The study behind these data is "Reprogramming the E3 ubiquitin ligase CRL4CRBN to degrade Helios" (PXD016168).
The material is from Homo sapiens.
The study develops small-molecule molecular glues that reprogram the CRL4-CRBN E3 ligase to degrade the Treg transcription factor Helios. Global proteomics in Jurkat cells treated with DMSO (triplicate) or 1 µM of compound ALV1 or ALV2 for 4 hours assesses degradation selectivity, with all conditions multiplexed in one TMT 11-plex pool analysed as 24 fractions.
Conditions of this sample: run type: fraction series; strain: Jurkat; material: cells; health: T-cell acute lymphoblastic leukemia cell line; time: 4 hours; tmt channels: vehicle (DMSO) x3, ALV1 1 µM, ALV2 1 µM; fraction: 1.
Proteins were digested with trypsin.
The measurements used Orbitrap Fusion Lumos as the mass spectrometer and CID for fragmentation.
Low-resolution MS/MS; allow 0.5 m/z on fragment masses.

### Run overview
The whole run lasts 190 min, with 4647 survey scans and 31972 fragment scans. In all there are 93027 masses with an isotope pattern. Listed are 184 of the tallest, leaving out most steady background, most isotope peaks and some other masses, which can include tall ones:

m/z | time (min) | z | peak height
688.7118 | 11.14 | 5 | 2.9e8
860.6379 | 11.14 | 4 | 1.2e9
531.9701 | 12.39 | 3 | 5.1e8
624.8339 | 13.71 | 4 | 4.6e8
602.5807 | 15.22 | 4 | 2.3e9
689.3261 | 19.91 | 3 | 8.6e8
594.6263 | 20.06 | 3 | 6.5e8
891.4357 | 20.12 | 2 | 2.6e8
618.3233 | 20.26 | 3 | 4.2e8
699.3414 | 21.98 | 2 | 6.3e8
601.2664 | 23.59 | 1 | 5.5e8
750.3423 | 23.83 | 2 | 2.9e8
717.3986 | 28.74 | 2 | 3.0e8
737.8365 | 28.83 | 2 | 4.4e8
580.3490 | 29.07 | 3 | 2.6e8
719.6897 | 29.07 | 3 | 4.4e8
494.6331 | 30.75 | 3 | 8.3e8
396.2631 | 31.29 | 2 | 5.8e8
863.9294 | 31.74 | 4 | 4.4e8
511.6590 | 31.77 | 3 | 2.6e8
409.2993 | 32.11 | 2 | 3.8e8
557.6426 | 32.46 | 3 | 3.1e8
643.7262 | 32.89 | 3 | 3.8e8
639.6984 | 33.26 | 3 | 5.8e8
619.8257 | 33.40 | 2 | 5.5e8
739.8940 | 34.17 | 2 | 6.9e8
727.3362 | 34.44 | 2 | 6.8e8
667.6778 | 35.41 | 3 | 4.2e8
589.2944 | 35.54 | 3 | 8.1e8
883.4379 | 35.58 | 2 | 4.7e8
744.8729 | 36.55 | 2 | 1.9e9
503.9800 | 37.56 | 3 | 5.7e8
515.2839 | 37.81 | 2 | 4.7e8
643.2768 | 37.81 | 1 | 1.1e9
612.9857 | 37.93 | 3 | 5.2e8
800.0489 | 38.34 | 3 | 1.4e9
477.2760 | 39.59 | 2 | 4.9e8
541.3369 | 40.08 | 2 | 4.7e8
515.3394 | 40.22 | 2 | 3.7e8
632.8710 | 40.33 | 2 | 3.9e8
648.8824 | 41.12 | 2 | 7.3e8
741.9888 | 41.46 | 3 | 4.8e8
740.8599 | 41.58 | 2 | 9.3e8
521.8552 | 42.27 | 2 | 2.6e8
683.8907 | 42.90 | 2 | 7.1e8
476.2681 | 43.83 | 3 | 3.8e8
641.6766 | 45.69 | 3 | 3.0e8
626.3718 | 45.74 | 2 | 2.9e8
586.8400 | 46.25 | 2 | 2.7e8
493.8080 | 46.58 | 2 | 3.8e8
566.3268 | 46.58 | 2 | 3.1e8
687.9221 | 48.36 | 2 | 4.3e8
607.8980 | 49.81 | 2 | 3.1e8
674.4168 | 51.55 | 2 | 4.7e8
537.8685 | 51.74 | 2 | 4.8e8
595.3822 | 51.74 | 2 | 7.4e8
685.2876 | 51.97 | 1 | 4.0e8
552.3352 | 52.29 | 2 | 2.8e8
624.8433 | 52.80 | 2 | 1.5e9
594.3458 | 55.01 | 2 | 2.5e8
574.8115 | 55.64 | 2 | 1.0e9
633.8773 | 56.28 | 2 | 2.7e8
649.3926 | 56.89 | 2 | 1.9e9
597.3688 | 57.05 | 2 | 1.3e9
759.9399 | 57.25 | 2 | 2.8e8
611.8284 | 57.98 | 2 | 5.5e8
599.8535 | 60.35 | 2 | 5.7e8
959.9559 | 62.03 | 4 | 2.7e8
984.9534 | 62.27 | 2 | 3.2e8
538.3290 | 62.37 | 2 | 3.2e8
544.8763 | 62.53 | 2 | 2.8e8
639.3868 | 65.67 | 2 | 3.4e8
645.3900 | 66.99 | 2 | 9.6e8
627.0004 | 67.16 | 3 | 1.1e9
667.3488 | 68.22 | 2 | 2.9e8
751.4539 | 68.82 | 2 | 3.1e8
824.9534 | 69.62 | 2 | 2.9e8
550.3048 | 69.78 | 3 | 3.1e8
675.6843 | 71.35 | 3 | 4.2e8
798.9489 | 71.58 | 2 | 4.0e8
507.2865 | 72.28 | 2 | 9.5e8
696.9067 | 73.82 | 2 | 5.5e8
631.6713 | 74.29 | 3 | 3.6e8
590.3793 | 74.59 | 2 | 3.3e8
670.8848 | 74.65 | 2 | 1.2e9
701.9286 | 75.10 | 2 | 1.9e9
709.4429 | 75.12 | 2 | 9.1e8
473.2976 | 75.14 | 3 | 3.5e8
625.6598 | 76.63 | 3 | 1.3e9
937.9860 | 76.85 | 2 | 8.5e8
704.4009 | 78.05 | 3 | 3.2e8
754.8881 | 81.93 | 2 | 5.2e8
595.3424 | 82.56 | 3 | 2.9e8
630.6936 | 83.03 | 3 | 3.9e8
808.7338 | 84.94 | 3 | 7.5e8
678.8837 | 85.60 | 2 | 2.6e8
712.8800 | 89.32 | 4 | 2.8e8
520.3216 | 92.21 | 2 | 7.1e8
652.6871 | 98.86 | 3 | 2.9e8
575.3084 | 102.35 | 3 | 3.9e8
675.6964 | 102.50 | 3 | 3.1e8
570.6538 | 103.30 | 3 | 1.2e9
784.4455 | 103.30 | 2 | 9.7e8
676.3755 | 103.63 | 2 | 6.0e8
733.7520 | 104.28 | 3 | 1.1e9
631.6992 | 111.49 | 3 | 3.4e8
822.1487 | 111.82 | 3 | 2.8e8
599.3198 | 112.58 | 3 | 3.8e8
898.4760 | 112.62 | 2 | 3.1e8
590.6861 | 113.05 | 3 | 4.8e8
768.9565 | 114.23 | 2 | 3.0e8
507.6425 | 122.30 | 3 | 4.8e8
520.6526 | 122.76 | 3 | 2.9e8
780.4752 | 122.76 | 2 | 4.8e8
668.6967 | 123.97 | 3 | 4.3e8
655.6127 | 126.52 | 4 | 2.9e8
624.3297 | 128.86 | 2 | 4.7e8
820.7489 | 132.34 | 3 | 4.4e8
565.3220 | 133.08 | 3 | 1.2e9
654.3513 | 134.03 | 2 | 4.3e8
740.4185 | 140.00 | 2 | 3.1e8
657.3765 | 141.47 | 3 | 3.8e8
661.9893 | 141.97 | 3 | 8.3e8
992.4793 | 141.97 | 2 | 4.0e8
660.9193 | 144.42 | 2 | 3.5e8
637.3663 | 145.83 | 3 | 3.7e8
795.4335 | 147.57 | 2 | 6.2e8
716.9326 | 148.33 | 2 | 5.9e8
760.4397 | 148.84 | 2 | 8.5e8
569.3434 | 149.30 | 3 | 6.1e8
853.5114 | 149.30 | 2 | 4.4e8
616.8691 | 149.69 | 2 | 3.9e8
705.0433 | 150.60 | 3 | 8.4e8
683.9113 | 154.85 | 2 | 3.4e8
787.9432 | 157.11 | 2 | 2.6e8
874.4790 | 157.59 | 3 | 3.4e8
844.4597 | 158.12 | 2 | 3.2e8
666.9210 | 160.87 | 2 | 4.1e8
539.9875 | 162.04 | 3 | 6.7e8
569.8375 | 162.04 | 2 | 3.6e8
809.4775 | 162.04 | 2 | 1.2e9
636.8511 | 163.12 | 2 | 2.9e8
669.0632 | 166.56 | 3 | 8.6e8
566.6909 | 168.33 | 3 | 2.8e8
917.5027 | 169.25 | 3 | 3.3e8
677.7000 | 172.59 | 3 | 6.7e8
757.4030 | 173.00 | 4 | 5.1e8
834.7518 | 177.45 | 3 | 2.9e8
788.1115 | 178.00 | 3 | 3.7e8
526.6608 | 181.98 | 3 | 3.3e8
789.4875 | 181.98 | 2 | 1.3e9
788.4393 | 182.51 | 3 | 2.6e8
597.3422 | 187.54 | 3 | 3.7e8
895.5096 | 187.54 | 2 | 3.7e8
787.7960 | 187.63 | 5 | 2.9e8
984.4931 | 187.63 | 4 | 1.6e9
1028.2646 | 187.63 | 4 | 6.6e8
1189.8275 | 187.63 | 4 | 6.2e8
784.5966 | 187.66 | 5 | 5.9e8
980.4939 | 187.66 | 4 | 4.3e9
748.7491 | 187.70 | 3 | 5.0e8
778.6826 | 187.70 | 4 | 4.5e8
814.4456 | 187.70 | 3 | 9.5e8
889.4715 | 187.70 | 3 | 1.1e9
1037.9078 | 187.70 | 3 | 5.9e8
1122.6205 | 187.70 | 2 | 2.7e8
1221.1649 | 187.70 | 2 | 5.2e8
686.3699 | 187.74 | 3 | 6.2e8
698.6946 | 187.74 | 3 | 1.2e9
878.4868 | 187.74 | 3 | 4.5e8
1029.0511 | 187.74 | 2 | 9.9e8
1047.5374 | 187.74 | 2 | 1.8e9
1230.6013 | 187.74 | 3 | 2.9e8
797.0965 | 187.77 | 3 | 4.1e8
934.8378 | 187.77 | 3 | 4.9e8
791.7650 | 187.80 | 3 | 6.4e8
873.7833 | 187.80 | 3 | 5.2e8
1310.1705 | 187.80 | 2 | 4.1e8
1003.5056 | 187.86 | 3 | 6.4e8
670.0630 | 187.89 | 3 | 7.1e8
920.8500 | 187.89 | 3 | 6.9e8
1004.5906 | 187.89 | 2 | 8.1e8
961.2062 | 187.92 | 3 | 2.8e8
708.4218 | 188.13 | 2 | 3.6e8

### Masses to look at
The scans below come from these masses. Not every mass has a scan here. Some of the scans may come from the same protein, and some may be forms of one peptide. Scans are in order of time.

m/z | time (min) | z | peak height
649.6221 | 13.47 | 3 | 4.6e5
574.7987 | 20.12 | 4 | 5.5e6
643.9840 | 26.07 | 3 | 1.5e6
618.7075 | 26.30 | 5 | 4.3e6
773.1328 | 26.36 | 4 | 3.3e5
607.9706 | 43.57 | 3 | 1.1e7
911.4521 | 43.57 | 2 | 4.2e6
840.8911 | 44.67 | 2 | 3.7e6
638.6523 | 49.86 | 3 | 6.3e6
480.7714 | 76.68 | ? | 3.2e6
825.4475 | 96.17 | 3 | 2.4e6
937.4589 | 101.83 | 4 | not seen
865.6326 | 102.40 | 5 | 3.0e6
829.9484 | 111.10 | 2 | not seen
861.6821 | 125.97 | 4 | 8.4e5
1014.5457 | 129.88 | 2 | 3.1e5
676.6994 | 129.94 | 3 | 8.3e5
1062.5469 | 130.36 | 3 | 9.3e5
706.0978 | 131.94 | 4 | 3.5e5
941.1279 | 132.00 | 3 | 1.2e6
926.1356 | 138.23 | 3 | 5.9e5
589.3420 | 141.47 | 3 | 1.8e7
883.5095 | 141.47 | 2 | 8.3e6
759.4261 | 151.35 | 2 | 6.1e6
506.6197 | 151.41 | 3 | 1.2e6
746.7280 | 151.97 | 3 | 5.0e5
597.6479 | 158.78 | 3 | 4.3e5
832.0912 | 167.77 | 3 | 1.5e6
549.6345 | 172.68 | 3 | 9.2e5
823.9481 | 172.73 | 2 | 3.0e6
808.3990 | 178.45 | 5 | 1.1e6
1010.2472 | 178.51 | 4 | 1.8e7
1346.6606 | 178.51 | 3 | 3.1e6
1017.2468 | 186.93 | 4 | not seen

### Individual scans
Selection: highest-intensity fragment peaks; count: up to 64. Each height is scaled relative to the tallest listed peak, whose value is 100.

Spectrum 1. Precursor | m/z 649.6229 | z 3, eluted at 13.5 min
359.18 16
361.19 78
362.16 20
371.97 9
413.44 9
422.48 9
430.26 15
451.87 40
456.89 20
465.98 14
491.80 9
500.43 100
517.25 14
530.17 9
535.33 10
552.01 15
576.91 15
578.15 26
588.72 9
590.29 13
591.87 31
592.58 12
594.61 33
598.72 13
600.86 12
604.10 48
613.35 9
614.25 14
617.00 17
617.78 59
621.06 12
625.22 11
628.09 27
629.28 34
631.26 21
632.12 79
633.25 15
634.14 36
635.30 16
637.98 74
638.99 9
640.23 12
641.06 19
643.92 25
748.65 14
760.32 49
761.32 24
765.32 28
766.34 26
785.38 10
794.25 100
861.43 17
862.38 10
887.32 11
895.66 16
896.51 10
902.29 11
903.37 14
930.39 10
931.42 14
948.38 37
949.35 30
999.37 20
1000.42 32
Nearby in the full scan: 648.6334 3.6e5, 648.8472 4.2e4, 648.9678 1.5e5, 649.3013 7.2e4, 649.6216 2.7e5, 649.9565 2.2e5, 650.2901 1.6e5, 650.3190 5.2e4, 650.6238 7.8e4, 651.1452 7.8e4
Assignments:
361.19: y(2)
765.32: y(5)
902.29: y(6)
451.87: y(6)^2
999.37: y(7)
500.43: y(7)^2
594.61: y(9)^2
530.17: b(3)
631.26: b(4)
760.32: b(5)
861.43: b(6)
948.38: b(7)
591.87: b(9)^2
794.25: b(12)^2
887.32: b(13)^2
614.25: b(4)-NH3
930.39: b(7)-H2O
643.92: parent-H2O^3
362.16: y(2) M+1
761.32: b(5) M+1
862.38: b(6) M+1
Hits: {"(+229.16)-GENTETSPHDC(+57.02)EWR": 0.99}
From: Host cell factor 2 (HCFC2, Q9Y5Z7)

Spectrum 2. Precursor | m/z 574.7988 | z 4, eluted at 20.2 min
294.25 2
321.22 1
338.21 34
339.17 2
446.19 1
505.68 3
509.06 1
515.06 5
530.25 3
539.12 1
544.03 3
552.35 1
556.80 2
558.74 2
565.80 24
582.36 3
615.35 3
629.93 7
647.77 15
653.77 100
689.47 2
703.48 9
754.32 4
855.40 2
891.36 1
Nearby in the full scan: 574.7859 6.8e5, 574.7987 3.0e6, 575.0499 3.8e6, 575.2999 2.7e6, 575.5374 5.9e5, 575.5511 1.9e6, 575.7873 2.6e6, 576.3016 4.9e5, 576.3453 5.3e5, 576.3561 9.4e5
Assignments:
338.21: y(2)
754.32: y(6)
629.93: b(8)^2
703.48: b(9)^2
515.06: b(10)^3
544.03: b(11)^3
582.36: b(12)^3
653.77: b(14)^3
647.77: b(14)-H2O^3
Hits: {"(+229.16)-K(+229.16)PSTSGQNFHSDVDYR": 0.99}
From: OTU domain-containing protein 4 (OTUD4, Q01804)

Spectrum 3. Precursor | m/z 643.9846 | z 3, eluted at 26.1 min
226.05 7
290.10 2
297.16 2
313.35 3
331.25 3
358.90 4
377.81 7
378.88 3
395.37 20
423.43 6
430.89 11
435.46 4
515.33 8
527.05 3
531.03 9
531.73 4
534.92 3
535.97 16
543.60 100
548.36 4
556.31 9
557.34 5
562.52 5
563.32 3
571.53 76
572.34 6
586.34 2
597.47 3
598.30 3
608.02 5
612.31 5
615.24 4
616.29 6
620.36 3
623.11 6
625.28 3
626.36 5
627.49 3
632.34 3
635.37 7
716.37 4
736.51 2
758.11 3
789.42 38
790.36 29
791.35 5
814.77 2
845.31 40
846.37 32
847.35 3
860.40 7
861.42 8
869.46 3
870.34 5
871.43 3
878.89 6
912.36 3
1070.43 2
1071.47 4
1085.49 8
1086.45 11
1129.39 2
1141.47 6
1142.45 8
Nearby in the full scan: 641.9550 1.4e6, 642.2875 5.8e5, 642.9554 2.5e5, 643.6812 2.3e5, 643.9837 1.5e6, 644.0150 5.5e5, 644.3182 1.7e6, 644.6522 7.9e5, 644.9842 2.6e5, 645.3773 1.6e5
Assignments:
789.42: y(6)
395.37: y(6)^2
860.40: y(7)
430.89: y(7)^2
1085.49: y(9)
543.60: y(9)^2
331.25: b(1)
556.31: b(3)
716.37: b(4)
845.31: b(5)
1070.43: b(7)
535.97: b(7)^2
1141.47: b(8)
571.53: b(8)^2
Hits: {"(+229.16)-TPQC(+57.02)EPQAPEM(+15.99)LQR": 0.99}
From: Nuclear factor NF-kappa-B p100 subunit (NFKB2, Q00653)

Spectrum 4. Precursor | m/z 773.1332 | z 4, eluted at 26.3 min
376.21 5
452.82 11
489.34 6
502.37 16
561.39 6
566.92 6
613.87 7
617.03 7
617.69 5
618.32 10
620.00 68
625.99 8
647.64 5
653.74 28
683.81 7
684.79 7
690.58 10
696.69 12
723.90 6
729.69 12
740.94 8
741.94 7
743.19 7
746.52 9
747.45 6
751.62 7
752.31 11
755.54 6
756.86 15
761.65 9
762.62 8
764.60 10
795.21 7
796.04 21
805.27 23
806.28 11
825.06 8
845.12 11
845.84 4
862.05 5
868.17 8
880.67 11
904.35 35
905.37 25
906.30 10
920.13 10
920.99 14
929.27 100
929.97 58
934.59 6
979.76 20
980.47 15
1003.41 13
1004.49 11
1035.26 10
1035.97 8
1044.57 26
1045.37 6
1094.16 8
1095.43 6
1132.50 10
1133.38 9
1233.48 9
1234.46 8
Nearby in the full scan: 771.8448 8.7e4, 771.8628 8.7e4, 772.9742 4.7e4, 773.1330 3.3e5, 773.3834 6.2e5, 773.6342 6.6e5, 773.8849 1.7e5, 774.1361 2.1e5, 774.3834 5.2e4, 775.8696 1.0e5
Assignments:
376.21: y(1)
489.34: y(2)
618.32: y(3)
746.52: y(4)
625.99: y(8)^2
845.12: y(12)^2
880.67: y(13)^2
929.27: y(14)^2
620.00: y(14)^3
979.76: y(15)^2
805.27: b(5)
904.35: b(6)
1003.41: b(7)
1132.50: b(8)
1233.48: b(9)
920.13: y(14)-H2O^2 or b(15)^2
806.28: b(5) M+1
905.37: b(6) M+1
1133.38: b(8) M+1
1234.46: b(9) M+1
Hits: {"(+229.16)-DSEEDVVETPAVSHDEHTHQEIK(+229.16)": 0.99}
From: Lipoamide acyltransferase component of branched-chain alpha-keto acid dehydrogenase complex, mitochondrial (DBT, P11182)

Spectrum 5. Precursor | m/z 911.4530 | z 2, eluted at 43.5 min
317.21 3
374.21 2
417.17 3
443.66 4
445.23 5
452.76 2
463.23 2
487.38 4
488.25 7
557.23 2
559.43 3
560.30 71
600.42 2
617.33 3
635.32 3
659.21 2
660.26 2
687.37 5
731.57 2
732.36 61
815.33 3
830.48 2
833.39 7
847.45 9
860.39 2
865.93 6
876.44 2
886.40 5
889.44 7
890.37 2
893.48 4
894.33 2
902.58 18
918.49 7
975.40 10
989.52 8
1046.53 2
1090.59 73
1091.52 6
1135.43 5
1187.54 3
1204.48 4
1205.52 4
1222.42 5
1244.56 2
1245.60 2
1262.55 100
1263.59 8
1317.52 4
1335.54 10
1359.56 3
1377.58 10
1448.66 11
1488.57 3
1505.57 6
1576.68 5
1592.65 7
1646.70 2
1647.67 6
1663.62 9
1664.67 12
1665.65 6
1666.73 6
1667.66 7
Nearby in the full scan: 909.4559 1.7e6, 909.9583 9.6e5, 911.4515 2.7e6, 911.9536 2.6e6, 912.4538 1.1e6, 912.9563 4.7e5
Assignments:
374.21: y(3)
487.38: y(4)
600.42: y(5)
687.37: y(6)
847.45: y(7)
918.49: y(8)
989.52: y(9)
1090.59: y(10)
1262.55: y(12)
1377.58: y(13)
1505.57: y(14)
317.21: b(1)
445.23: b(2)
560.30: b(3)
617.33: b(4)
732.36: b(5)
833.39: b(6)
975.40: b(8)
1135.43: b(9)
1222.42: b(10)
1335.54: b(11)
1448.66: b(12)
1576.68: b(13)
1647.67: b(14)
830.48: y(7)-NH3
1187.54: y(11)-H2O
1244.56: y(12)-H2O
1359.56: y(13)-H2O
1488.57: y(14)-NH3
815.33: b(6)-H2O
886.40: b(7)-H2O
1204.48: b(10)-H2O
1317.52: b(11)-H2O
417.17: a(2)
876.44: a(7)
902.58: parent-H2O^2
1091.52: y(10) M+1
1263.59: y(12) M+1
Hits: {"(+229.16)-SQDGDTAAC(+57.02)SLIQAR": 0.99}
From: Integrator complex subunit 1 (INTS1, Q8N201)

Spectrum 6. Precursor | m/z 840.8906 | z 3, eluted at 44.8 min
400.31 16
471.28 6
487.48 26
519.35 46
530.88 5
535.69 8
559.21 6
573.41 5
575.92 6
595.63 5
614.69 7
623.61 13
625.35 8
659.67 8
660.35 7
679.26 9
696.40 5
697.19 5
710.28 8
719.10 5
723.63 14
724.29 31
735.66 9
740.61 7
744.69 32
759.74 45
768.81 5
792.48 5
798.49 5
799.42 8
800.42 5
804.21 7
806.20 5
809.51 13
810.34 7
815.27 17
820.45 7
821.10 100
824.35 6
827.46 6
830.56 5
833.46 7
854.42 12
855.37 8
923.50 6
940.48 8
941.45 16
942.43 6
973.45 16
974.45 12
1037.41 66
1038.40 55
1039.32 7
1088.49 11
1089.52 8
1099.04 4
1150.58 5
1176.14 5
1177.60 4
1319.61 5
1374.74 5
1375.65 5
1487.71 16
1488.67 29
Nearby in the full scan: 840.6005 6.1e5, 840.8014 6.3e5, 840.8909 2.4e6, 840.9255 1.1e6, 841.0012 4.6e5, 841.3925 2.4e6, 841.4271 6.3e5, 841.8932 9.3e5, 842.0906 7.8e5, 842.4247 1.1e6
Assignments: nothing assigned
Hits: no reliable match

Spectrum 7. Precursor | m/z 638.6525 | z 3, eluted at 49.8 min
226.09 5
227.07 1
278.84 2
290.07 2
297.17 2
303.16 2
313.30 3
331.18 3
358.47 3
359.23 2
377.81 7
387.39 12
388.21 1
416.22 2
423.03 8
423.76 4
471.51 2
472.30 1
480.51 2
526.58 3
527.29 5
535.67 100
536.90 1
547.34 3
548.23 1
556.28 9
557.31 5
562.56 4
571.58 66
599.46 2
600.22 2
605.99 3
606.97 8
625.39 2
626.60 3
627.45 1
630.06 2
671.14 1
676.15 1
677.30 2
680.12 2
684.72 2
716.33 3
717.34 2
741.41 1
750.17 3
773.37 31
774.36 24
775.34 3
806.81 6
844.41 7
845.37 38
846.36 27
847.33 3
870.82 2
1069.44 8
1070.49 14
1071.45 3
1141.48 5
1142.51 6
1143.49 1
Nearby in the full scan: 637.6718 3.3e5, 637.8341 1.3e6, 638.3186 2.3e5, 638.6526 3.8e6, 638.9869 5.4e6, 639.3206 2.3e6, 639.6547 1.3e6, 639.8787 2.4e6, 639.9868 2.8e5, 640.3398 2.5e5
Relative to scan 3, the neutral mass is about 16.00 Da lighter. The peaks in common include scan 3's b(1), b(3), b(4), b(5), b(7), b(8) and b(8)^2. Moved by the same mass, divided by the ion's charge: scan 3's y(6) to 773.37, y(6)^2 to 387.39, y(7) to 844.41, y(7)^2 to 423.03, y(9) to 1069.44.
Assignments:
547.34: y(4)
773.37: y(6)
387.39: y(6)^2
844.41: y(7)
423.03: y(7)^2
1069.44: y(9)
331.18: b(1)
556.28: b(3)
716.33: b(4)
845.37: b(5)
1070.49: b(7)
1141.48: b(8)
571.58: b(8)^2
535.67: b(7)^2 or y(9)^2
548.23: y(4) M+1
1071.45: b(7) M+1
Hits: {"(+229.16)-TPQC(+57.02)EPQAPEMLQR": 0.99}
From: Nuclear factor NF-kappa-B p100 subunit (NFKB2, Q00653)

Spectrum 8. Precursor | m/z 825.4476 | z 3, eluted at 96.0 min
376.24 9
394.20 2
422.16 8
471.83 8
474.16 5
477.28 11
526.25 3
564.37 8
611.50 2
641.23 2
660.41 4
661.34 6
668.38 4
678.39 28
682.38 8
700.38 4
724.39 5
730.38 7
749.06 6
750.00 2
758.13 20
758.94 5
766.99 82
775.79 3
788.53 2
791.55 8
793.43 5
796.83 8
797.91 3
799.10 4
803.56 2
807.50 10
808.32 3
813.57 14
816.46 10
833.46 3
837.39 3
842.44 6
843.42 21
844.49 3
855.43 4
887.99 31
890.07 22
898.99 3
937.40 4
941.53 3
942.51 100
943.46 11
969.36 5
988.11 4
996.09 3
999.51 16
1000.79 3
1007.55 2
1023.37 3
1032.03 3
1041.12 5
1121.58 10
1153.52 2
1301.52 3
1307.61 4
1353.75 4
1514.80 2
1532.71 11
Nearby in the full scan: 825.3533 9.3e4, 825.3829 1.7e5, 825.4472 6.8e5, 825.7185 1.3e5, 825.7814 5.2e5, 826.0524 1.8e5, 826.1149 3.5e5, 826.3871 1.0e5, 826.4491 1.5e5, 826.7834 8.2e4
Assignments:
376.24: y(1)
477.28: y(2)
564.37: y(3)
678.39: y(4)
791.55: y(5)
1007.55: y(7)
1121.58: y(8)
1532.71: y(12)
766.99: y(12)^2
816.46: y(13)^2
730.38: b(5)
843.42: b(6)
422.16: b(6)^2
942.51: b(7)
1153.52: b(9)
1353.75: b(11)
842.44: b(14)^2
898.99: b(15)^2
999.51: b(17)^2
660.41: y(4)-H2O
1514.80: y(12)-H2O
758.13: y(12)-H2O^2
807.50: y(13)-H2O^2
668.38: b(11)-H2O^2
833.46: b(14)-H2O^2
890.07: b(15)-H2O^2
1041.12: b(18)-H2O^2
844.49: b(6) M+1
943.46: b(7) M+1
Hits: {"(+229.16)-QGSNNIVPNSINDTINSTK(+229.16)": 0.99}
From: Host cell factor 2 (HCFC2, Q9Y5Z7)

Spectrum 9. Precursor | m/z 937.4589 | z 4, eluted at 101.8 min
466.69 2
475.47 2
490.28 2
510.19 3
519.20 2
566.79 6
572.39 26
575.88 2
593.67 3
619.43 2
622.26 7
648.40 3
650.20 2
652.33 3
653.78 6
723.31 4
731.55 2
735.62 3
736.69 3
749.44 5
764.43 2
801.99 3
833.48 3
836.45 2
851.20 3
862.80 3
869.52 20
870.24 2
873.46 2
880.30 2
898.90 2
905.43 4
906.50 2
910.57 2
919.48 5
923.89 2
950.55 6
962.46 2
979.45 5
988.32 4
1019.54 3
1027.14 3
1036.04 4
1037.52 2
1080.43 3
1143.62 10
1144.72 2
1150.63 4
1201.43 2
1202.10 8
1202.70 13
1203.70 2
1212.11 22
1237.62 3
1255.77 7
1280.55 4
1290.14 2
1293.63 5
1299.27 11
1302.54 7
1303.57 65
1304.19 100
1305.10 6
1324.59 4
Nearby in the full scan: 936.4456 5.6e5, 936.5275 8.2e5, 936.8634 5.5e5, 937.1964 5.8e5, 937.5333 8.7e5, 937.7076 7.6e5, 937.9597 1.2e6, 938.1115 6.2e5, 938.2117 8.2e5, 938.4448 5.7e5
Assignments:
490.28: y(2)
648.40: y(4)
749.44: y(5)
1143.62: y(9)
572.39: y(9)^2
1027.14: y(19)^2
1212.11: y(23)^2
1255.77: y(24)^2
1299.27: y(25)^2
764.43: b(5)
950.55: b(7)
1037.52: b(8)
1150.63: b(9)
1237.62: b(10)
1324.59: b(11)
962.46: b(18)^2
1302.54: b(25)^2
1019.54: b(8)-H2O
1144.72: y(9) M+1
Hits: {"(+229.16)-C(+57.02)SSVTSVSLSSPSDASAASSSTC(+57.02)ASPPSLTSANK(+229.16)": 0.90}
From: Spermatogenesis-associated serine-rich protein 2 (SPATS2, Q86XZ4)

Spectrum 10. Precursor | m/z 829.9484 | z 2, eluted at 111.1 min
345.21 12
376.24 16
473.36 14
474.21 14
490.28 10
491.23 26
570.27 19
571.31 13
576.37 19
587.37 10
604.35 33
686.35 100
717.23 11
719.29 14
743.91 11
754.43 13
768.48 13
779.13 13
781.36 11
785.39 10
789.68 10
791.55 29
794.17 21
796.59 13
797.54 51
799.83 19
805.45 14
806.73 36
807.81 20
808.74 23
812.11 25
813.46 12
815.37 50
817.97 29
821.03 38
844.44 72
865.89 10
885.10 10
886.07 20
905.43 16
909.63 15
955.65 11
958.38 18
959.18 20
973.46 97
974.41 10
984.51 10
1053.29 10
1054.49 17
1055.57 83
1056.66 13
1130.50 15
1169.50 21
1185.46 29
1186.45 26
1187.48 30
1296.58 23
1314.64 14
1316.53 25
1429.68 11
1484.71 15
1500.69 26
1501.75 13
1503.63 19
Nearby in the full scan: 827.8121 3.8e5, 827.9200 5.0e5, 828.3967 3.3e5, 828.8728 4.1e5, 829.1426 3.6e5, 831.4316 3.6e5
Assignments:
345.21: y(3)
754.43: y(8)
958.38: y(10)
1055.57: y(11)
491.23: b(2)
604.35: b(3)
905.43: b(6)
1130.50: b(9)
1314.64: b(11)
1484.71: b(13)
473.36: b(2)-H2O
984.51: b(7)-H2O
1296.58: b(11)-H2O
576.37: a(3)
821.03: parent-H2O^2
1056.66: y(11) M+1
Hits: {"(+229.16)-TC(+57.02)IPGFPGAPSAVR": 0.99}
From: Host cell factor 2 (HCFC2, Q9Y5Z7)

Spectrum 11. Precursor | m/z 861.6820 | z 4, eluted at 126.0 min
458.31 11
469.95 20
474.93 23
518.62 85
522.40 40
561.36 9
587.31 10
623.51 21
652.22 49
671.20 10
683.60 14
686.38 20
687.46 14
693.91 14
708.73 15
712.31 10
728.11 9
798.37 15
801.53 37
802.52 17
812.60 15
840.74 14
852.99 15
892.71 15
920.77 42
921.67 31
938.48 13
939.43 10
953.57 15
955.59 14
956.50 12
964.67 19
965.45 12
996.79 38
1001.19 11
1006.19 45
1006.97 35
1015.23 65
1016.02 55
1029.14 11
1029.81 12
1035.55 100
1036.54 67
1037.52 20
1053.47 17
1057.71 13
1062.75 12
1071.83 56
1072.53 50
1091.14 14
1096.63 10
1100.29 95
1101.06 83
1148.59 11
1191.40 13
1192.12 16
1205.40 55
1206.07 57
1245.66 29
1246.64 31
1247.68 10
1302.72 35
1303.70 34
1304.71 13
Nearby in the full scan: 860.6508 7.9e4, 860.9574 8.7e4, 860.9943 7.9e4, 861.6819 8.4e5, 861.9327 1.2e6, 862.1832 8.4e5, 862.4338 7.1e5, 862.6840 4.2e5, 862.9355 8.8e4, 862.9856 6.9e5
Assignments:
458.31: y(4)
587.31: y(5)
686.38: y(6)
801.53: y(7)
938.48: y(8)
469.95: y(8)^2
1035.55: y(9)
1245.66: y(11)
623.51: y(11)^2
1302.72: y(12)
693.91: y(21)^3
561.36: b(3)
522.40: b(6)^2
683.60: b(10)^2
812.60: b(14)^2
892.71: b(15)^2
920.77: b(16)^2
964.67: b(17)^2
1015.23: b(18)^2
1071.83: b(19)^2
1100.29: b(20)^2
1205.40: b(22)^2
955.59: b(17)-H2O^2
1148.59: y(10) or b(21)^2
1036.54: y(9) M+1
1303.70: y(12) M+1
Hits: {"(+229.16)-MAEYYRPGPAGSGGC(+57.02)GSTIGPLPHDVEVAIR": 0.99}
From: Mediator of RNA polymerase II transcription subunit 12 (MED12, Q93074)

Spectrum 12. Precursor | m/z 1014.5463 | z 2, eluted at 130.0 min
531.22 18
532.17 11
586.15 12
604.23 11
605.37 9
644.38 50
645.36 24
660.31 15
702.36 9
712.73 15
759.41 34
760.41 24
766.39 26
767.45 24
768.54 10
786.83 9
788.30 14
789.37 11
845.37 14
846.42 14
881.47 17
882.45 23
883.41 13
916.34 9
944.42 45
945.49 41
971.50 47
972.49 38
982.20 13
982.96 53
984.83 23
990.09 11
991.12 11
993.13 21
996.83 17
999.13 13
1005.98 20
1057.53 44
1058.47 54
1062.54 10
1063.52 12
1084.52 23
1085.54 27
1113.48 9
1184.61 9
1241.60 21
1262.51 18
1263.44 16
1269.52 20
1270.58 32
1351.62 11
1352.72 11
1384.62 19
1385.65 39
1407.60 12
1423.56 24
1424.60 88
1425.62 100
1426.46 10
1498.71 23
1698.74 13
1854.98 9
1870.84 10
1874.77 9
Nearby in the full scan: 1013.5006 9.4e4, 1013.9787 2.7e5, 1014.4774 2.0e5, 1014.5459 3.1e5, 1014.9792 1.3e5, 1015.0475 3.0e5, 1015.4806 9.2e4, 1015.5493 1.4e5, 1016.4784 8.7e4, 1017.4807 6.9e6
Assignments:
644.38: y(6)
759.41: y(7)
971.50: y(9)
1084.52: y(10)
660.31: b(4)
788.30: b(5)
845.37: b(6)
944.42: b(7)
1057.53: b(8)
1269.52: b(10)
1384.62: b(11)
1241.60: a(10)
531.22: b(3) or y(5)
645.36: y(6) M+1
Hits: {"(+229.16)-TAEEQGVLPDDLSGVIR": 0.99}
From: Guanine nucleotide-binding protein G(i) subunit alpha-2 (GNAI2, P04899)

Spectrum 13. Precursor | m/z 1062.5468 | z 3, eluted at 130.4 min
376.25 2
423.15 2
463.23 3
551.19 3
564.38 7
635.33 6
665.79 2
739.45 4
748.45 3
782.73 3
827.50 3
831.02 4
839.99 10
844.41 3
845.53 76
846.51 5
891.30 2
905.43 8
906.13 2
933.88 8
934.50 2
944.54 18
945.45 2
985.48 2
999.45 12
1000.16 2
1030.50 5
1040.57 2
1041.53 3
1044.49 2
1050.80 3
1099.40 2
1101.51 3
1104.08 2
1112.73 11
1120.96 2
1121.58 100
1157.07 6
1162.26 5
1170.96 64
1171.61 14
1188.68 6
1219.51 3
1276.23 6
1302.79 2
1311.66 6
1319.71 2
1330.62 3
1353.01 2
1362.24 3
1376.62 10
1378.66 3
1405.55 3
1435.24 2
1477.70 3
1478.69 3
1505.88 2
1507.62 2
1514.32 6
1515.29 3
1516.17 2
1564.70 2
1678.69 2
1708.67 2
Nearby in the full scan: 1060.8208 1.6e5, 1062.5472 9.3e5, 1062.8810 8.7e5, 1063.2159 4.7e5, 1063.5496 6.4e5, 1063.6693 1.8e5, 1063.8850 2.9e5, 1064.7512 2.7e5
Assignments:
376.25: y(1)
463.23: y(2)
564.38: y(3)
635.33: y(4)
748.45: y(5)
845.53: y(6)
423.15: y(6)^2
944.54: y(7)
1188.68: y(9)
1376.62: y(11)
1507.62: y(12)
1378.66: y(23)^2
1101.51: b(8)
551.19: b(8)^2
1330.62: b(10)
1477.70: b(11)
739.45: b(11)^2
1564.70: b(12)
1678.69: b(13)
839.99: b(13)^2
905.43: b(14)^2
933.88: b(15)^2
999.45: b(16)^2
1121.58: b(18)^2
1170.96: b(19)^2
1219.51: b(20)^2
1276.23: b(21)^2
1311.66: b(22)^2
1362.24: b(23)^2
1405.55: b(24)^2
827.50: y(6)-H2O
1041.53: y(8)-H2O
831.02: b(13)-H2O^2
1112.73: b(18)-H2O^2
846.51: y(6) M+1
945.45: y(7) M+1
1478.69: b(11) M+1
Hits: {"(+229.16)-SLSRPTTETQFSNMGMEDVPLATSK(+229.16)": 0.99}
From: Spermatogenesis-associated serine-rich protein 2 (SPATS2, Q86XZ4)

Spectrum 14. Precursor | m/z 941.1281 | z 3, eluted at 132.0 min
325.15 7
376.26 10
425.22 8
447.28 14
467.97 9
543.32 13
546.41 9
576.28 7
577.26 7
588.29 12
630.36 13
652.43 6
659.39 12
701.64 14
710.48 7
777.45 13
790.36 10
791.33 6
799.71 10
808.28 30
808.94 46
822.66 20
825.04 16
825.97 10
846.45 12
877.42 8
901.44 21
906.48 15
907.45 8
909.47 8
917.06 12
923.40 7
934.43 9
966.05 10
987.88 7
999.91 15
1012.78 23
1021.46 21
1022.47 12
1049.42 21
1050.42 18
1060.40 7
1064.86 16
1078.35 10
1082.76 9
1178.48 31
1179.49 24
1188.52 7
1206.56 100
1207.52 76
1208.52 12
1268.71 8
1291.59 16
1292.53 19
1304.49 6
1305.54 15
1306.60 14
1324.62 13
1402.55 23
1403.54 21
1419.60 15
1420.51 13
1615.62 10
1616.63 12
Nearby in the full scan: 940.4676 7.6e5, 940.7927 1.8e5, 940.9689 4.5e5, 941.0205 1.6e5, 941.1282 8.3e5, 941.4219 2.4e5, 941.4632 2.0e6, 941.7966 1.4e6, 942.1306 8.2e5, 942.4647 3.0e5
Assignments:
425.22: y(3)
588.29: y(4)
659.39: y(5)
790.36: y(6)
877.42: y(7)
934.43: y(8)
1049.42: y(9)
1178.48: y(10)
1291.59: y(11)
1419.60: y(12)
710.48: y(12)^2
1615.62: y(14)
808.28: y(14)^2
901.44: y(16)^2
543.32: b(3)
630.36: b(4)
777.45: b(5)
906.48: b(6)
1021.46: b(7)
1078.35: b(8)
1206.56: b(9)
652.43: b(10)^2
822.66: b(13)^2
1324.62: b(22)^2
1060.40: b(8)-H2O
1188.52: b(9)-H2O
467.97: y(8)^2 or y(12)-H2O^3
1402.55: b(11) or y(12)-NH3
791.33: y(6) M+1
907.45: b(6) M+1
1022.47: b(7) M+1
1179.49: y(10) M+1
1207.52: b(9) M+1
1420.51: y(12) M+1
1616.63: y(14) M+1
Hits: {"(+229.16)-EALSFEDGQPVQLEDGSMAYIHR": 0.99}
From: Zinc finger protein 76 (ZNF76, P36508)

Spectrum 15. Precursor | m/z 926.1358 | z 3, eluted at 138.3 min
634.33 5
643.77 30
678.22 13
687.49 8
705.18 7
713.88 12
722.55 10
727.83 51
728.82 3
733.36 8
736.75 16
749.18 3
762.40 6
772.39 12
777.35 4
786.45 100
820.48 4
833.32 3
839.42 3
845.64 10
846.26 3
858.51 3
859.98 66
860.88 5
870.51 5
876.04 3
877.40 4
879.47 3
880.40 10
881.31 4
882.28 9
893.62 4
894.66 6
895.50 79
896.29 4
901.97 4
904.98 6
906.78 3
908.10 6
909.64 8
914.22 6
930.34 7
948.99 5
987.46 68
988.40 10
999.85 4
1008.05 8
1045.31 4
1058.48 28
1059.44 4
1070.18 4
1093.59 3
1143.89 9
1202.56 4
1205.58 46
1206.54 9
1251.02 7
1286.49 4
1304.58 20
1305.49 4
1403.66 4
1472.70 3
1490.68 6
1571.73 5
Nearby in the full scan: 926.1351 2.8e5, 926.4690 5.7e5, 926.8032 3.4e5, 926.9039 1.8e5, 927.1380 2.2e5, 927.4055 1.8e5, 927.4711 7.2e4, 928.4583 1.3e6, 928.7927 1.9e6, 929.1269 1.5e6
Assignments:
705.18: y(6)
762.40: y(7)
833.32: y(8)
930.34: y(9)
987.46: y(10)
1058.48: y(11)
1205.58: y(12)
1304.58: y(13)
1403.66: y(14)
1490.68: y(15)
948.99: y(19)^2
634.33: b(3)
733.36: b(4)
1472.70: b(11)
1571.73: b(12)
786.45: b(12)^2
859.98: b(13)^2
895.50: b(14)^2
1008.05: b(17)^2
1093.59: b(19)^2
1251.02: b(22)^2
678.22: b(10)-H2O^2
643.77: b(9)^2 or y(13)-H2O^2
736.75: b(11)^2 or y(15)-H2O^2
880.40: b(5) or y(18)^2
988.40: y(10) M+1
1059.44: y(11) M+1
1206.54: y(12) M+1
1305.49: y(13) M+1
Hits: {"(+229.16)-QYLVFHD(-18.01)GDSVVFAGPAGNSVETR": 0.45, "(+229.16)-QYLVFHDGD(-18.01)SVVFAGPAGNSVETR": 0.45}
The doubt is over which residue is modified.
From: Acylamino-acid-releasing enzyme (APEH, P13798)

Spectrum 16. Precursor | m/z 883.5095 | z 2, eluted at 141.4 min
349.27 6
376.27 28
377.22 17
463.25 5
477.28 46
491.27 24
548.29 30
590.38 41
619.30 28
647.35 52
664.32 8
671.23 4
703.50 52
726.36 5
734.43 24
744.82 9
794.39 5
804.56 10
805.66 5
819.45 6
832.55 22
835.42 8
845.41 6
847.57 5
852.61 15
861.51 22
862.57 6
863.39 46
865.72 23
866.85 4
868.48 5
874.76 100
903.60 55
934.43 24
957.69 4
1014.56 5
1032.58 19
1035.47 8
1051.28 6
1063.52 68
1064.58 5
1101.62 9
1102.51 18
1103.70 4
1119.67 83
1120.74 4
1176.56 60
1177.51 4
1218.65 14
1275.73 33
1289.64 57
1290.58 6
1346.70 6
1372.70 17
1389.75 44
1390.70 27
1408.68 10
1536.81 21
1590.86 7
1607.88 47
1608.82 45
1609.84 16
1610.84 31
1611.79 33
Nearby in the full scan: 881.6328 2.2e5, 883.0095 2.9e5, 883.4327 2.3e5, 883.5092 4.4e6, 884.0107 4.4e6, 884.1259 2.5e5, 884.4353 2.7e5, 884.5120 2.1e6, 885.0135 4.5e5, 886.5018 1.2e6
Assignments:
376.27: y(1)
477.28: y(2)
590.38: y(3)
703.50: y(4)
832.55: y(5)
903.60: y(6)
1032.58: y(7)
1119.67: y(8)
1218.65: y(9)
1275.73: y(10)
1389.75: y(11)
377.22: b(1)
491.27: b(2)
548.29: b(3)
647.35: b(4)
734.43: b(5)
863.39: b(6)
934.43: b(7)
1063.52: b(8)
1176.56: b(9)
1289.64: b(10)
1014.56: y(7)-H2O
1101.62: y(8)-H2O
1102.51: y(8)-NH3
845.41: b(6)-H2O
349.27: a(1)
463.25: a(2)
619.30: a(4)
835.42: a(6)
1035.47: a(8)
1372.70: b(11)-H2O or y(11)-NH3
874.76: parent-H2O^2
1064.58: b(8) M+1
1103.70: y(8)-NH3 M+1
1120.74: y(8) M+1
1177.51: b(9) M+1
1290.58: b(10) M+1
Hits: {"(+229.16)-FNGVSEAELLTK(+229.16)": 0.99}
From: G/T mismatch-specific thymine DNA glycosylase (TDG, Q13569)

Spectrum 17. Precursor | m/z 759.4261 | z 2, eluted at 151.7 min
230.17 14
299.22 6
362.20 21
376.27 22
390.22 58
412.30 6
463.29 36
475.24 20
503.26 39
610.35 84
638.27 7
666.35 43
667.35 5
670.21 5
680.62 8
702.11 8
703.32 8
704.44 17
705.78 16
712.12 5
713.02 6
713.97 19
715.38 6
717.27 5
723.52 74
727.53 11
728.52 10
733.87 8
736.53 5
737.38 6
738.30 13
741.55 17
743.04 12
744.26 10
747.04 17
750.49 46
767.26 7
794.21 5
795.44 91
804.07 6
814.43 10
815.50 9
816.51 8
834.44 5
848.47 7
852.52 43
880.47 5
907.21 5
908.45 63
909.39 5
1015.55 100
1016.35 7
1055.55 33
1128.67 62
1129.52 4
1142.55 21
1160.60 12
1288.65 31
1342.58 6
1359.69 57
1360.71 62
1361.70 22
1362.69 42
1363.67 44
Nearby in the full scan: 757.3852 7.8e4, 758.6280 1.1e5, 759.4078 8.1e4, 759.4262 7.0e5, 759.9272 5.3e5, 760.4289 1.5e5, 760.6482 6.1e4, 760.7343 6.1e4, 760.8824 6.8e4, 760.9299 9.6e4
Assignments:
376.27: y(1)
463.29: y(2)
610.35: y(3)
723.52: y(4)
852.52: y(5)
1015.55: y(6)
1128.67: y(7)
390.22: b(1)
503.26: b(2)
666.35: b(3)
795.44: b(4)
908.45: b(5)
1055.55: b(6)
1142.55: b(7)
834.44: y(5)-H2O
362.20: a(1)
475.24: a(2)
638.27: a(3)
880.47: a(5)
750.49: parent-H2O^2
667.35: b(3) M+1
909.39: b(5) M+1
1129.52: y(7) M+1
Hits: {"(+229.16)-C(+57.02)IYEIFSK(+229.16)": 0.99}
From: G/T mismatch-specific thymine DNA glycosylase (TDG, Q13569)

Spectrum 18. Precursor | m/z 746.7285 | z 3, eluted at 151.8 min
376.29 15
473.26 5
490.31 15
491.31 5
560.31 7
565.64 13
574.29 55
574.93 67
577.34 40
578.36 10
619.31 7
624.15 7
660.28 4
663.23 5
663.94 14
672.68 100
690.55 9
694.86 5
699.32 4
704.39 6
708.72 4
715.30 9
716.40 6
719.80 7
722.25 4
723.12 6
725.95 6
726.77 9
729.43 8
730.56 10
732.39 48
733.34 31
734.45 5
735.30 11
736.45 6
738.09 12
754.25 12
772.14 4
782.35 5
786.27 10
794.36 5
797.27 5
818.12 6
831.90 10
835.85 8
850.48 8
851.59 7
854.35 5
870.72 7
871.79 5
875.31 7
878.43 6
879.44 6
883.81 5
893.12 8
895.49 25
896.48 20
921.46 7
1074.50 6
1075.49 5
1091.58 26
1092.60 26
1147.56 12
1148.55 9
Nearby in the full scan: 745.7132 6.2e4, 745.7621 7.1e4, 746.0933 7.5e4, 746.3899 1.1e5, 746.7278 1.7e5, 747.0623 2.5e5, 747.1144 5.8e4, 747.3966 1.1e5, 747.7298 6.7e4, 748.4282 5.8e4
Assignments:
376.29: y(1)
490.31: y(2)
577.34: y(3)
690.55: y(4)
850.48: y(5)
921.46: y(6)
1147.56: y(8)
574.29: y(8)^2
672.68: y(10)^2
754.25: y(11)^2
732.39: b(6)
895.49: b(7)
1091.58: b(9)
694.86: b(12)^2
831.90: b(14)^2
473.26: y(2)-NH3
560.31: y(3)-NH3
715.30: b(6)-NH3
878.43: b(7)-NH3
704.39: a(6)
491.31: y(2) M+1
578.36: y(3) M+1
1148.55: y(8) M+1
Hits: {"IIDINYYPVPEAC(+57.02)LSNK(+229.16)": 0.99}
From: Ribonucleoside-diphosphate reductase large subunit (RRM1, P23921)

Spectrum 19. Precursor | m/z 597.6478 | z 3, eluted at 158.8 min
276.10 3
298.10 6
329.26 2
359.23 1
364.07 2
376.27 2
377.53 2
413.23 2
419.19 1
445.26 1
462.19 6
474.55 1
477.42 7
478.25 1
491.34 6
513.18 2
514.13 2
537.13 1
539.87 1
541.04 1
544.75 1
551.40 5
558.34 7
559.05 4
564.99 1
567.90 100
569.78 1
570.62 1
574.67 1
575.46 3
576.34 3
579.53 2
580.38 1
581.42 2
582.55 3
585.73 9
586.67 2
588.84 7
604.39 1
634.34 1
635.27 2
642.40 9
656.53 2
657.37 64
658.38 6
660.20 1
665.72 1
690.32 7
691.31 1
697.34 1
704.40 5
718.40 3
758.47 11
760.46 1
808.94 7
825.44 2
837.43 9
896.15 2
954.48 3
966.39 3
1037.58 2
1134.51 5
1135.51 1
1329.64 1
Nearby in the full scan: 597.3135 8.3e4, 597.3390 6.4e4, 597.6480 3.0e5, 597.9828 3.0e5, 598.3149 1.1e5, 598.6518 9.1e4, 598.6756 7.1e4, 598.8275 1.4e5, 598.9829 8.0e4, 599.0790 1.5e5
Assignments:
276.10: y(2)
462.19: y(3)
690.32: y(5)
837.43: y(6)
966.39: y(7)
1134.51: y(9)
567.90: y(9)^2
657.37: b(5)
825.44: b(7)
954.48: b(8)
551.40: b(9)^2
1329.64: b(11)
758.47: b(12)^2
808.94: b(13)^2
656.53: b(11)-H2O^2
658.38: b(5) M+1
691.31: y(5) M+1
1135.51: y(9) M+1
Hits: {"(+229.16)-AEAGVPAEFS(+27.99)IWTR": 0.90}
From: Filamin-A (FLNA, P21333)

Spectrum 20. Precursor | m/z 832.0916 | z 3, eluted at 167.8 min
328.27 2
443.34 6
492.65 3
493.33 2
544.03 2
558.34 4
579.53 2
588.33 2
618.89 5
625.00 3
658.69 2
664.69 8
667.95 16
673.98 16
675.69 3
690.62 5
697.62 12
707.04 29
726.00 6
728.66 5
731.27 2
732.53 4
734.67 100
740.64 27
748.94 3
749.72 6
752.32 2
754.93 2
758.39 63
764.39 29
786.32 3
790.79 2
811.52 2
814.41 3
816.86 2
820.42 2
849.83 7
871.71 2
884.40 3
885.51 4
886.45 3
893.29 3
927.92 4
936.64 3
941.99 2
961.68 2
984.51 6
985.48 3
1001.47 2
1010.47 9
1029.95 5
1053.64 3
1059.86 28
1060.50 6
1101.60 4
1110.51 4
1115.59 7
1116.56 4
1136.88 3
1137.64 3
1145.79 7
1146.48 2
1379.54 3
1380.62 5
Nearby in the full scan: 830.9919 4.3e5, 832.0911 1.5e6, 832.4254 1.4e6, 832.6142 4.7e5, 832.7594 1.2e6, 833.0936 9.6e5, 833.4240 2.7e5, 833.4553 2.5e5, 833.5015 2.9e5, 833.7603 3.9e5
Assignments:
1379.54: y(13)
558.34: b(3)
786.32: b(5)
885.51: b(6)
984.51: b(7)
1115.59: b(8)
732.53: b(12)^2
936.64: b(16)^2
1010.47: b(17)^2
673.98: b(17)^3
1059.86: b(18)^2
707.04: b(18)^3
740.64: b(19)^3
764.39: b(20)^3
734.67: b(19)-H2O^3
758.39: a(5) or b(20)-H2O^3
886.45: b(6) M+1
985.48: b(7) M+1
1116.56: b(8) M+1
Hits: {"(+229.16)-TQVPMVVMPHGGPHSSFVTAW": 0.99}
From: Acylamino-acid-releasing enzyme (APEH, P13798)

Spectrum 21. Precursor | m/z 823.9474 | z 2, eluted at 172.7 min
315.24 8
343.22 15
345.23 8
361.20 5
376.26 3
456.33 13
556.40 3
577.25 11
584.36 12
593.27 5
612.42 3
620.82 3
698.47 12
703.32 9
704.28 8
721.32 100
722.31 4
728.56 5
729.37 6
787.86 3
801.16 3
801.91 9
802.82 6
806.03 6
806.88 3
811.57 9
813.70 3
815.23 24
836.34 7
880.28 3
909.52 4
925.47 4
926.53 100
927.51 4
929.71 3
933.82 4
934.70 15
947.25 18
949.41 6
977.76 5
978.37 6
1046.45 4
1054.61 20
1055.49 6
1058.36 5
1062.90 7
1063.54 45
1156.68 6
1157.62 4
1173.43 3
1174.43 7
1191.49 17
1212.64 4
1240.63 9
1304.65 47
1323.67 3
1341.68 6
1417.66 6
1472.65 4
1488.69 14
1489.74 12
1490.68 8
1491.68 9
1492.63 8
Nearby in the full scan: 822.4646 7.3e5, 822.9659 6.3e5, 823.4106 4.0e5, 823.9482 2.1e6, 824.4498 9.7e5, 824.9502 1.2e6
Assignments:
593.27: y(4)
721.32: y(5)
361.20: y(5)^2
836.34: y(6)
949.41: y(7)
1063.54: y(8)
1191.49: y(9)
1304.65: y(10)
343.22: b(1)
456.33: b(2)
584.36: b(3)
698.47: b(4)
811.57: b(5)
926.53: b(6)
1054.61: b(7)
1240.63: b(8)
1341.68: b(9)
1472.65: b(10)
703.32: y(5)-H2O
1046.45: y(8)-NH3
1174.43: y(9)-NH3
909.52: b(6)-NH3
1323.67: b(9)-H2O
315.24: a(1)
556.40: a(3)
1212.64: a(8)
815.23: parent-H2O^2
722.31: y(5) M+1
927.51: b(6) M+1
1055.49: b(7) M+1
Hits: {"(+229.16)-ILQNLDQWTMR": 0.99}
From: Mediator of RNA polymerase II transcription subunit 12 (MED12, Q93074)

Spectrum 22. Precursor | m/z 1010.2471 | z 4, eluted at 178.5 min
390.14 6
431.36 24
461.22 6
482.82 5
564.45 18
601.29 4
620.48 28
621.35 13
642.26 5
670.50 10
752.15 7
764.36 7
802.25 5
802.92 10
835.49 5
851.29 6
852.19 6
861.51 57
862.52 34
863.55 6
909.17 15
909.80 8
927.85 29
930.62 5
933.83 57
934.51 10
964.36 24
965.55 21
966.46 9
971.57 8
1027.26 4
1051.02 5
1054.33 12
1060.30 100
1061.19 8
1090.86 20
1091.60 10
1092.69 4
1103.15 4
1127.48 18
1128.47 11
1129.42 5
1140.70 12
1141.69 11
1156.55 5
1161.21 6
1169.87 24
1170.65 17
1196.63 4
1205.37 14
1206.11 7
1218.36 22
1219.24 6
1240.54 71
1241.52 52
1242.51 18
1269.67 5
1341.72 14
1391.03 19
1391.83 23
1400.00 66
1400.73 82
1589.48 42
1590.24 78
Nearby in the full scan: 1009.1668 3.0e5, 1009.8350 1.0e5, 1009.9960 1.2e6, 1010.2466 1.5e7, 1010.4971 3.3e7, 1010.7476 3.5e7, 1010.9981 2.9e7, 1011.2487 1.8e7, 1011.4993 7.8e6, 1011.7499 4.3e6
Assignments:
620.48: y(3)
764.36: y(5)
861.51: y(6)
431.36: y(6)^2
670.50: y(11)^2
752.15: y(12)^2
802.92: y(13)^2
909.17: y(15)^2
1090.86: y(18)^2
1169.87: y(20)^2
1205.37: y(21)^2
1269.67: y(22)^2
1400.00: y(24)^2
933.83: y(24)^3
835.49: b(6)
964.36: b(7)
1127.48: b(8)
564.45: b(8)^2
1240.54: b(9)
1218.36: b(20)^2
1589.48: b(27)^2
461.22: a(3)
621.35: y(3) M+1
862.52: y(6) M+1
1128.47: b(8) M+1
1241.52: b(9) M+1
Hits: {"(+229.16)-DGSC(+57.02)SVEYIPYEAGTYSLNVTYGGHQVPGSPFK(+229.16)": 0.99}
From: Filamin-A (FLNA, P21333)

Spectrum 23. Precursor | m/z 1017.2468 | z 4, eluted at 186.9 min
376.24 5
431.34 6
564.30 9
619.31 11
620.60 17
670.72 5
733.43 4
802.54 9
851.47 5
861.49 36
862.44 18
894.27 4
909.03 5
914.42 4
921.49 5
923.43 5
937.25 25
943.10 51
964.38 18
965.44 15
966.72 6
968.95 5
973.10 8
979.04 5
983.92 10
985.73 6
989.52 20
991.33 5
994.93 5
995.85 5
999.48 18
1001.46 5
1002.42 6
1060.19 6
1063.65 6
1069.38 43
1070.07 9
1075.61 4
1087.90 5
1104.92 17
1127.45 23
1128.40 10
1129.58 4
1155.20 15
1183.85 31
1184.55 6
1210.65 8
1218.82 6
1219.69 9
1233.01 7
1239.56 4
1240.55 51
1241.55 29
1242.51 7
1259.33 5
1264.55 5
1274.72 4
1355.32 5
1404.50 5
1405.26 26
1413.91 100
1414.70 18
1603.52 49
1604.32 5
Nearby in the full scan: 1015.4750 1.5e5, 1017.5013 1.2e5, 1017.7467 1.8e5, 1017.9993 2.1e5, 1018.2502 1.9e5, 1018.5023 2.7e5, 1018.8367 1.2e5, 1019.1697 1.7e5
Relative to scan 22, the neutral mass is about 28.00 Da heavier. The peaks in common include that scan's b(7), b(8), b(8)^2, b(9), y(6), y(6)^2, y(13)^2 and y(15)^2. Moved by the same mass, divided by the ion's charge: scan 22's b(27)^2 to 1603.52, y(20)^2 to 1183.85, y(24)^2 to 1413.91, y(24)^3 to 943.10.
Assignments:
376.24: y(1)
861.49: y(6)
431.34: y(6)^2
802.54: y(13)^2
909.03: y(15)^2
1155.20: y(19)^2
1183.85: y(20)^2
1413.91: y(24)^2
943.10: y(24)^3
964.38: b(7)
1127.45: b(8)
564.30: b(8)^2
1240.55: b(9)
1069.38: b(17)^2
1603.52: b(27)^2
1274.72: y(22)-H2O^2
1002.42: b(16)-H2O^2
1104.92: y(18)^2 or y(28)-H2O^3
862.44: y(6) M+1
1128.40: b(8) M+1
1241.55: b(9) M+1
Hits: {"(+229.16)-DGSC(+57.02)SVEYIPYEAGTYS(+27.99)LNVTYGGHQVPGSPFK(+229.16)": 0.70, "(+229.16)-DGSC(+57.02)SVEYIPYEAGT(+27.99)YSLNVTYGGHQVPGSPFK(+229.16)": 0.15}
The doubt is over which residue is modified.
From: Filamin-A (FLNA, P21333)

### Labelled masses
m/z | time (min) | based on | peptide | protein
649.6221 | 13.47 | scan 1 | (+229.16)-GENTETSPHDC(+57.02)EWR | HCFC2
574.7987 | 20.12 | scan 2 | (+229.16)-K(+229.16)PSTSGQNFHSDVDYR | OTUD4
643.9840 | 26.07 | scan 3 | (+229.16)-TPQC(+57.02)EPQAPEM(+15.99)LQR | NFKB2
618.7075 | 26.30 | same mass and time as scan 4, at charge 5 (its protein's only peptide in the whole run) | (+229.16)-DSEEDVVETPAVSHDEHTHQEIK(+229.16) | DBT (rests on one peptide)
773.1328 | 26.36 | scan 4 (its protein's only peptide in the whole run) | (+229.16)-DSEEDVVETPAVSHDEHTHQEIK(+229.16) | DBT (rests on one peptide)
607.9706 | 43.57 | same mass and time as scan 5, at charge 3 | (+229.16)-SQDGDTAAC(+57.02)SLIQAR | INTS1
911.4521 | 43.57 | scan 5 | (+229.16)-SQDGDTAAC(+57.02)SLIQAR | INTS1
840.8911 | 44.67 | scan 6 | unassigned | -
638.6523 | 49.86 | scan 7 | (+229.16)-TPQC(+57.02)EPQAPEMLQR | NFKB2
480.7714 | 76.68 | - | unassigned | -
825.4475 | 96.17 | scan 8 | (+229.16)-QGSNNIVPNSINDTINSTK(+229.16) | HCFC2
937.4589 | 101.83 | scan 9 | (+229.16)-C(+57.02)SSVTSVSLSSPSDASAASSSTC(+57.02)ASPPSLTSANK(+229.16) | SPATS2
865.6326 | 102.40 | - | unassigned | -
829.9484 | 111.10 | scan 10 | (+229.16)-TC(+57.02)IPGFPGAPSAVR | HCFC2
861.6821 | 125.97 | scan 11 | (+229.16)-MAEYYRPGPAGSGGC(+57.02)GSTIGPLPHDVEVAIR | MED12
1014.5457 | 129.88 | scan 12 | (+229.16)-TAEEQGVLPDDLSGVIR | GNAI2
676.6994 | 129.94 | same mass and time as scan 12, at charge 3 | (+229.16)-TAEEQGVLPDDLSGVIR | GNAI2
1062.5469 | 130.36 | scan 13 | (+229.16)-SLSRPTTETQFSNMGMEDVPLATSK(+229.16) | SPATS2
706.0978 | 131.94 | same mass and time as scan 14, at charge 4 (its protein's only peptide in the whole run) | (+229.16)-EALSFEDGQPVQLEDGSMAYIHR | ZNF76 (rests on one peptide)
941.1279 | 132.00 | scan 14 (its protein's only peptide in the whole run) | (+229.16)-EALSFEDGQPVQLEDGSMAYIHR | ZNF76 (rests on one peptide)
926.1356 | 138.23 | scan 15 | (+229.16)-QYLVFHD(-18.01)GDSVVFAGPAGNSVETR (site uncertain) | APEH
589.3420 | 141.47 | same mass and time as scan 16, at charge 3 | (+229.16)-FNGVSEAELLTK(+229.16) | TDG
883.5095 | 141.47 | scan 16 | (+229.16)-FNGVSEAELLTK(+229.16) | TDG
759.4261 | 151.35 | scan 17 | (+229.16)-C(+57.02)IYEIFSK(+229.16) | TDG
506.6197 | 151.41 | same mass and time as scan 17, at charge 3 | (+229.16)-C(+57.02)IYEIFSK(+229.16) | TDG
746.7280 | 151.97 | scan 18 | IIDINYYPVPEAC(+57.02)LSNK(+229.16) | RRM1
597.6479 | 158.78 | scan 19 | (+229.16)-AEAGVPAEFS(+27.99)IWTR | FLNA
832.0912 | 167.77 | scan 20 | (+229.16)-TQVPMVVMPHGGPHSSFVTAW | APEH
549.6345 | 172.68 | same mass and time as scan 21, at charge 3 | (+229.16)-ILQNLDQWTMR | MED12
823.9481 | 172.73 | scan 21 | (+229.16)-ILQNLDQWTMR | MED12
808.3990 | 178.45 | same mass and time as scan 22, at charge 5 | (+229.16)-DGSC(+57.02)SVEYIPYEAGTYSLNVTYGGHQVPGSPFK(+229.16) | FLNA
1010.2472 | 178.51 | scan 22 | (+229.16)-DGSC(+57.02)SVEYIPYEAGTYSLNVTYGGHQVPGSPFK(+229.16) | FLNA
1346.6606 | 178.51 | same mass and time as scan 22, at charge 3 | (+229.16)-DGSC(+57.02)SVEYIPYEAGTYSLNVTYGGHQVPGSPFK(+229.16) | FLNA
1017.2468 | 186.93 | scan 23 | (+229.16)-DGSC(+57.02)SVEYIPYEAGTYS(+27.99)LNVTYGGHQVPGSPFK(+229.16) (site uncertain) | FLNA

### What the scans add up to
- Scans 1, 8 and 10: 3 peptides of Host cell factor 2 (HCFC2, Q9Y5Z7). These scans cover residues 268-281, 419-437 and 672-685 of its 792 residues.
- Scans 9 and 13: 2 peptides of Spermatogenesis-associated serine-rich protein 2 (SPATS2, Q86XZ4). These scans cover residues 208-232 and 384-417 of its 545 residues.
- Scans 11 and 21: 2 peptides of Mediator of RNA polymerase II transcription subunit 12 (MED12, Q93074). These scans cover residues 201-231 and 1347-1357 of its 2177 residues.
- Scans 15 and 20: 2 peptides of Acylamino-acid-releasing enzyme (APEH, P13798). These scans cover residues 66-89 and 498-518 of its 732 residues.
- Scans 16 and 17: 2 peptides of G/T mismatch-specific thymine DNA glycosylase (TDG, Q13569). These scans cover residues 111-122 and 233-240 of its 410 residues.
- Scans 19, 22 and 23: 2 peptides of Filamin-A (FLNA, P21333). These scans cover residues 1407-1439 and 2251-2264 of its 2647 residues.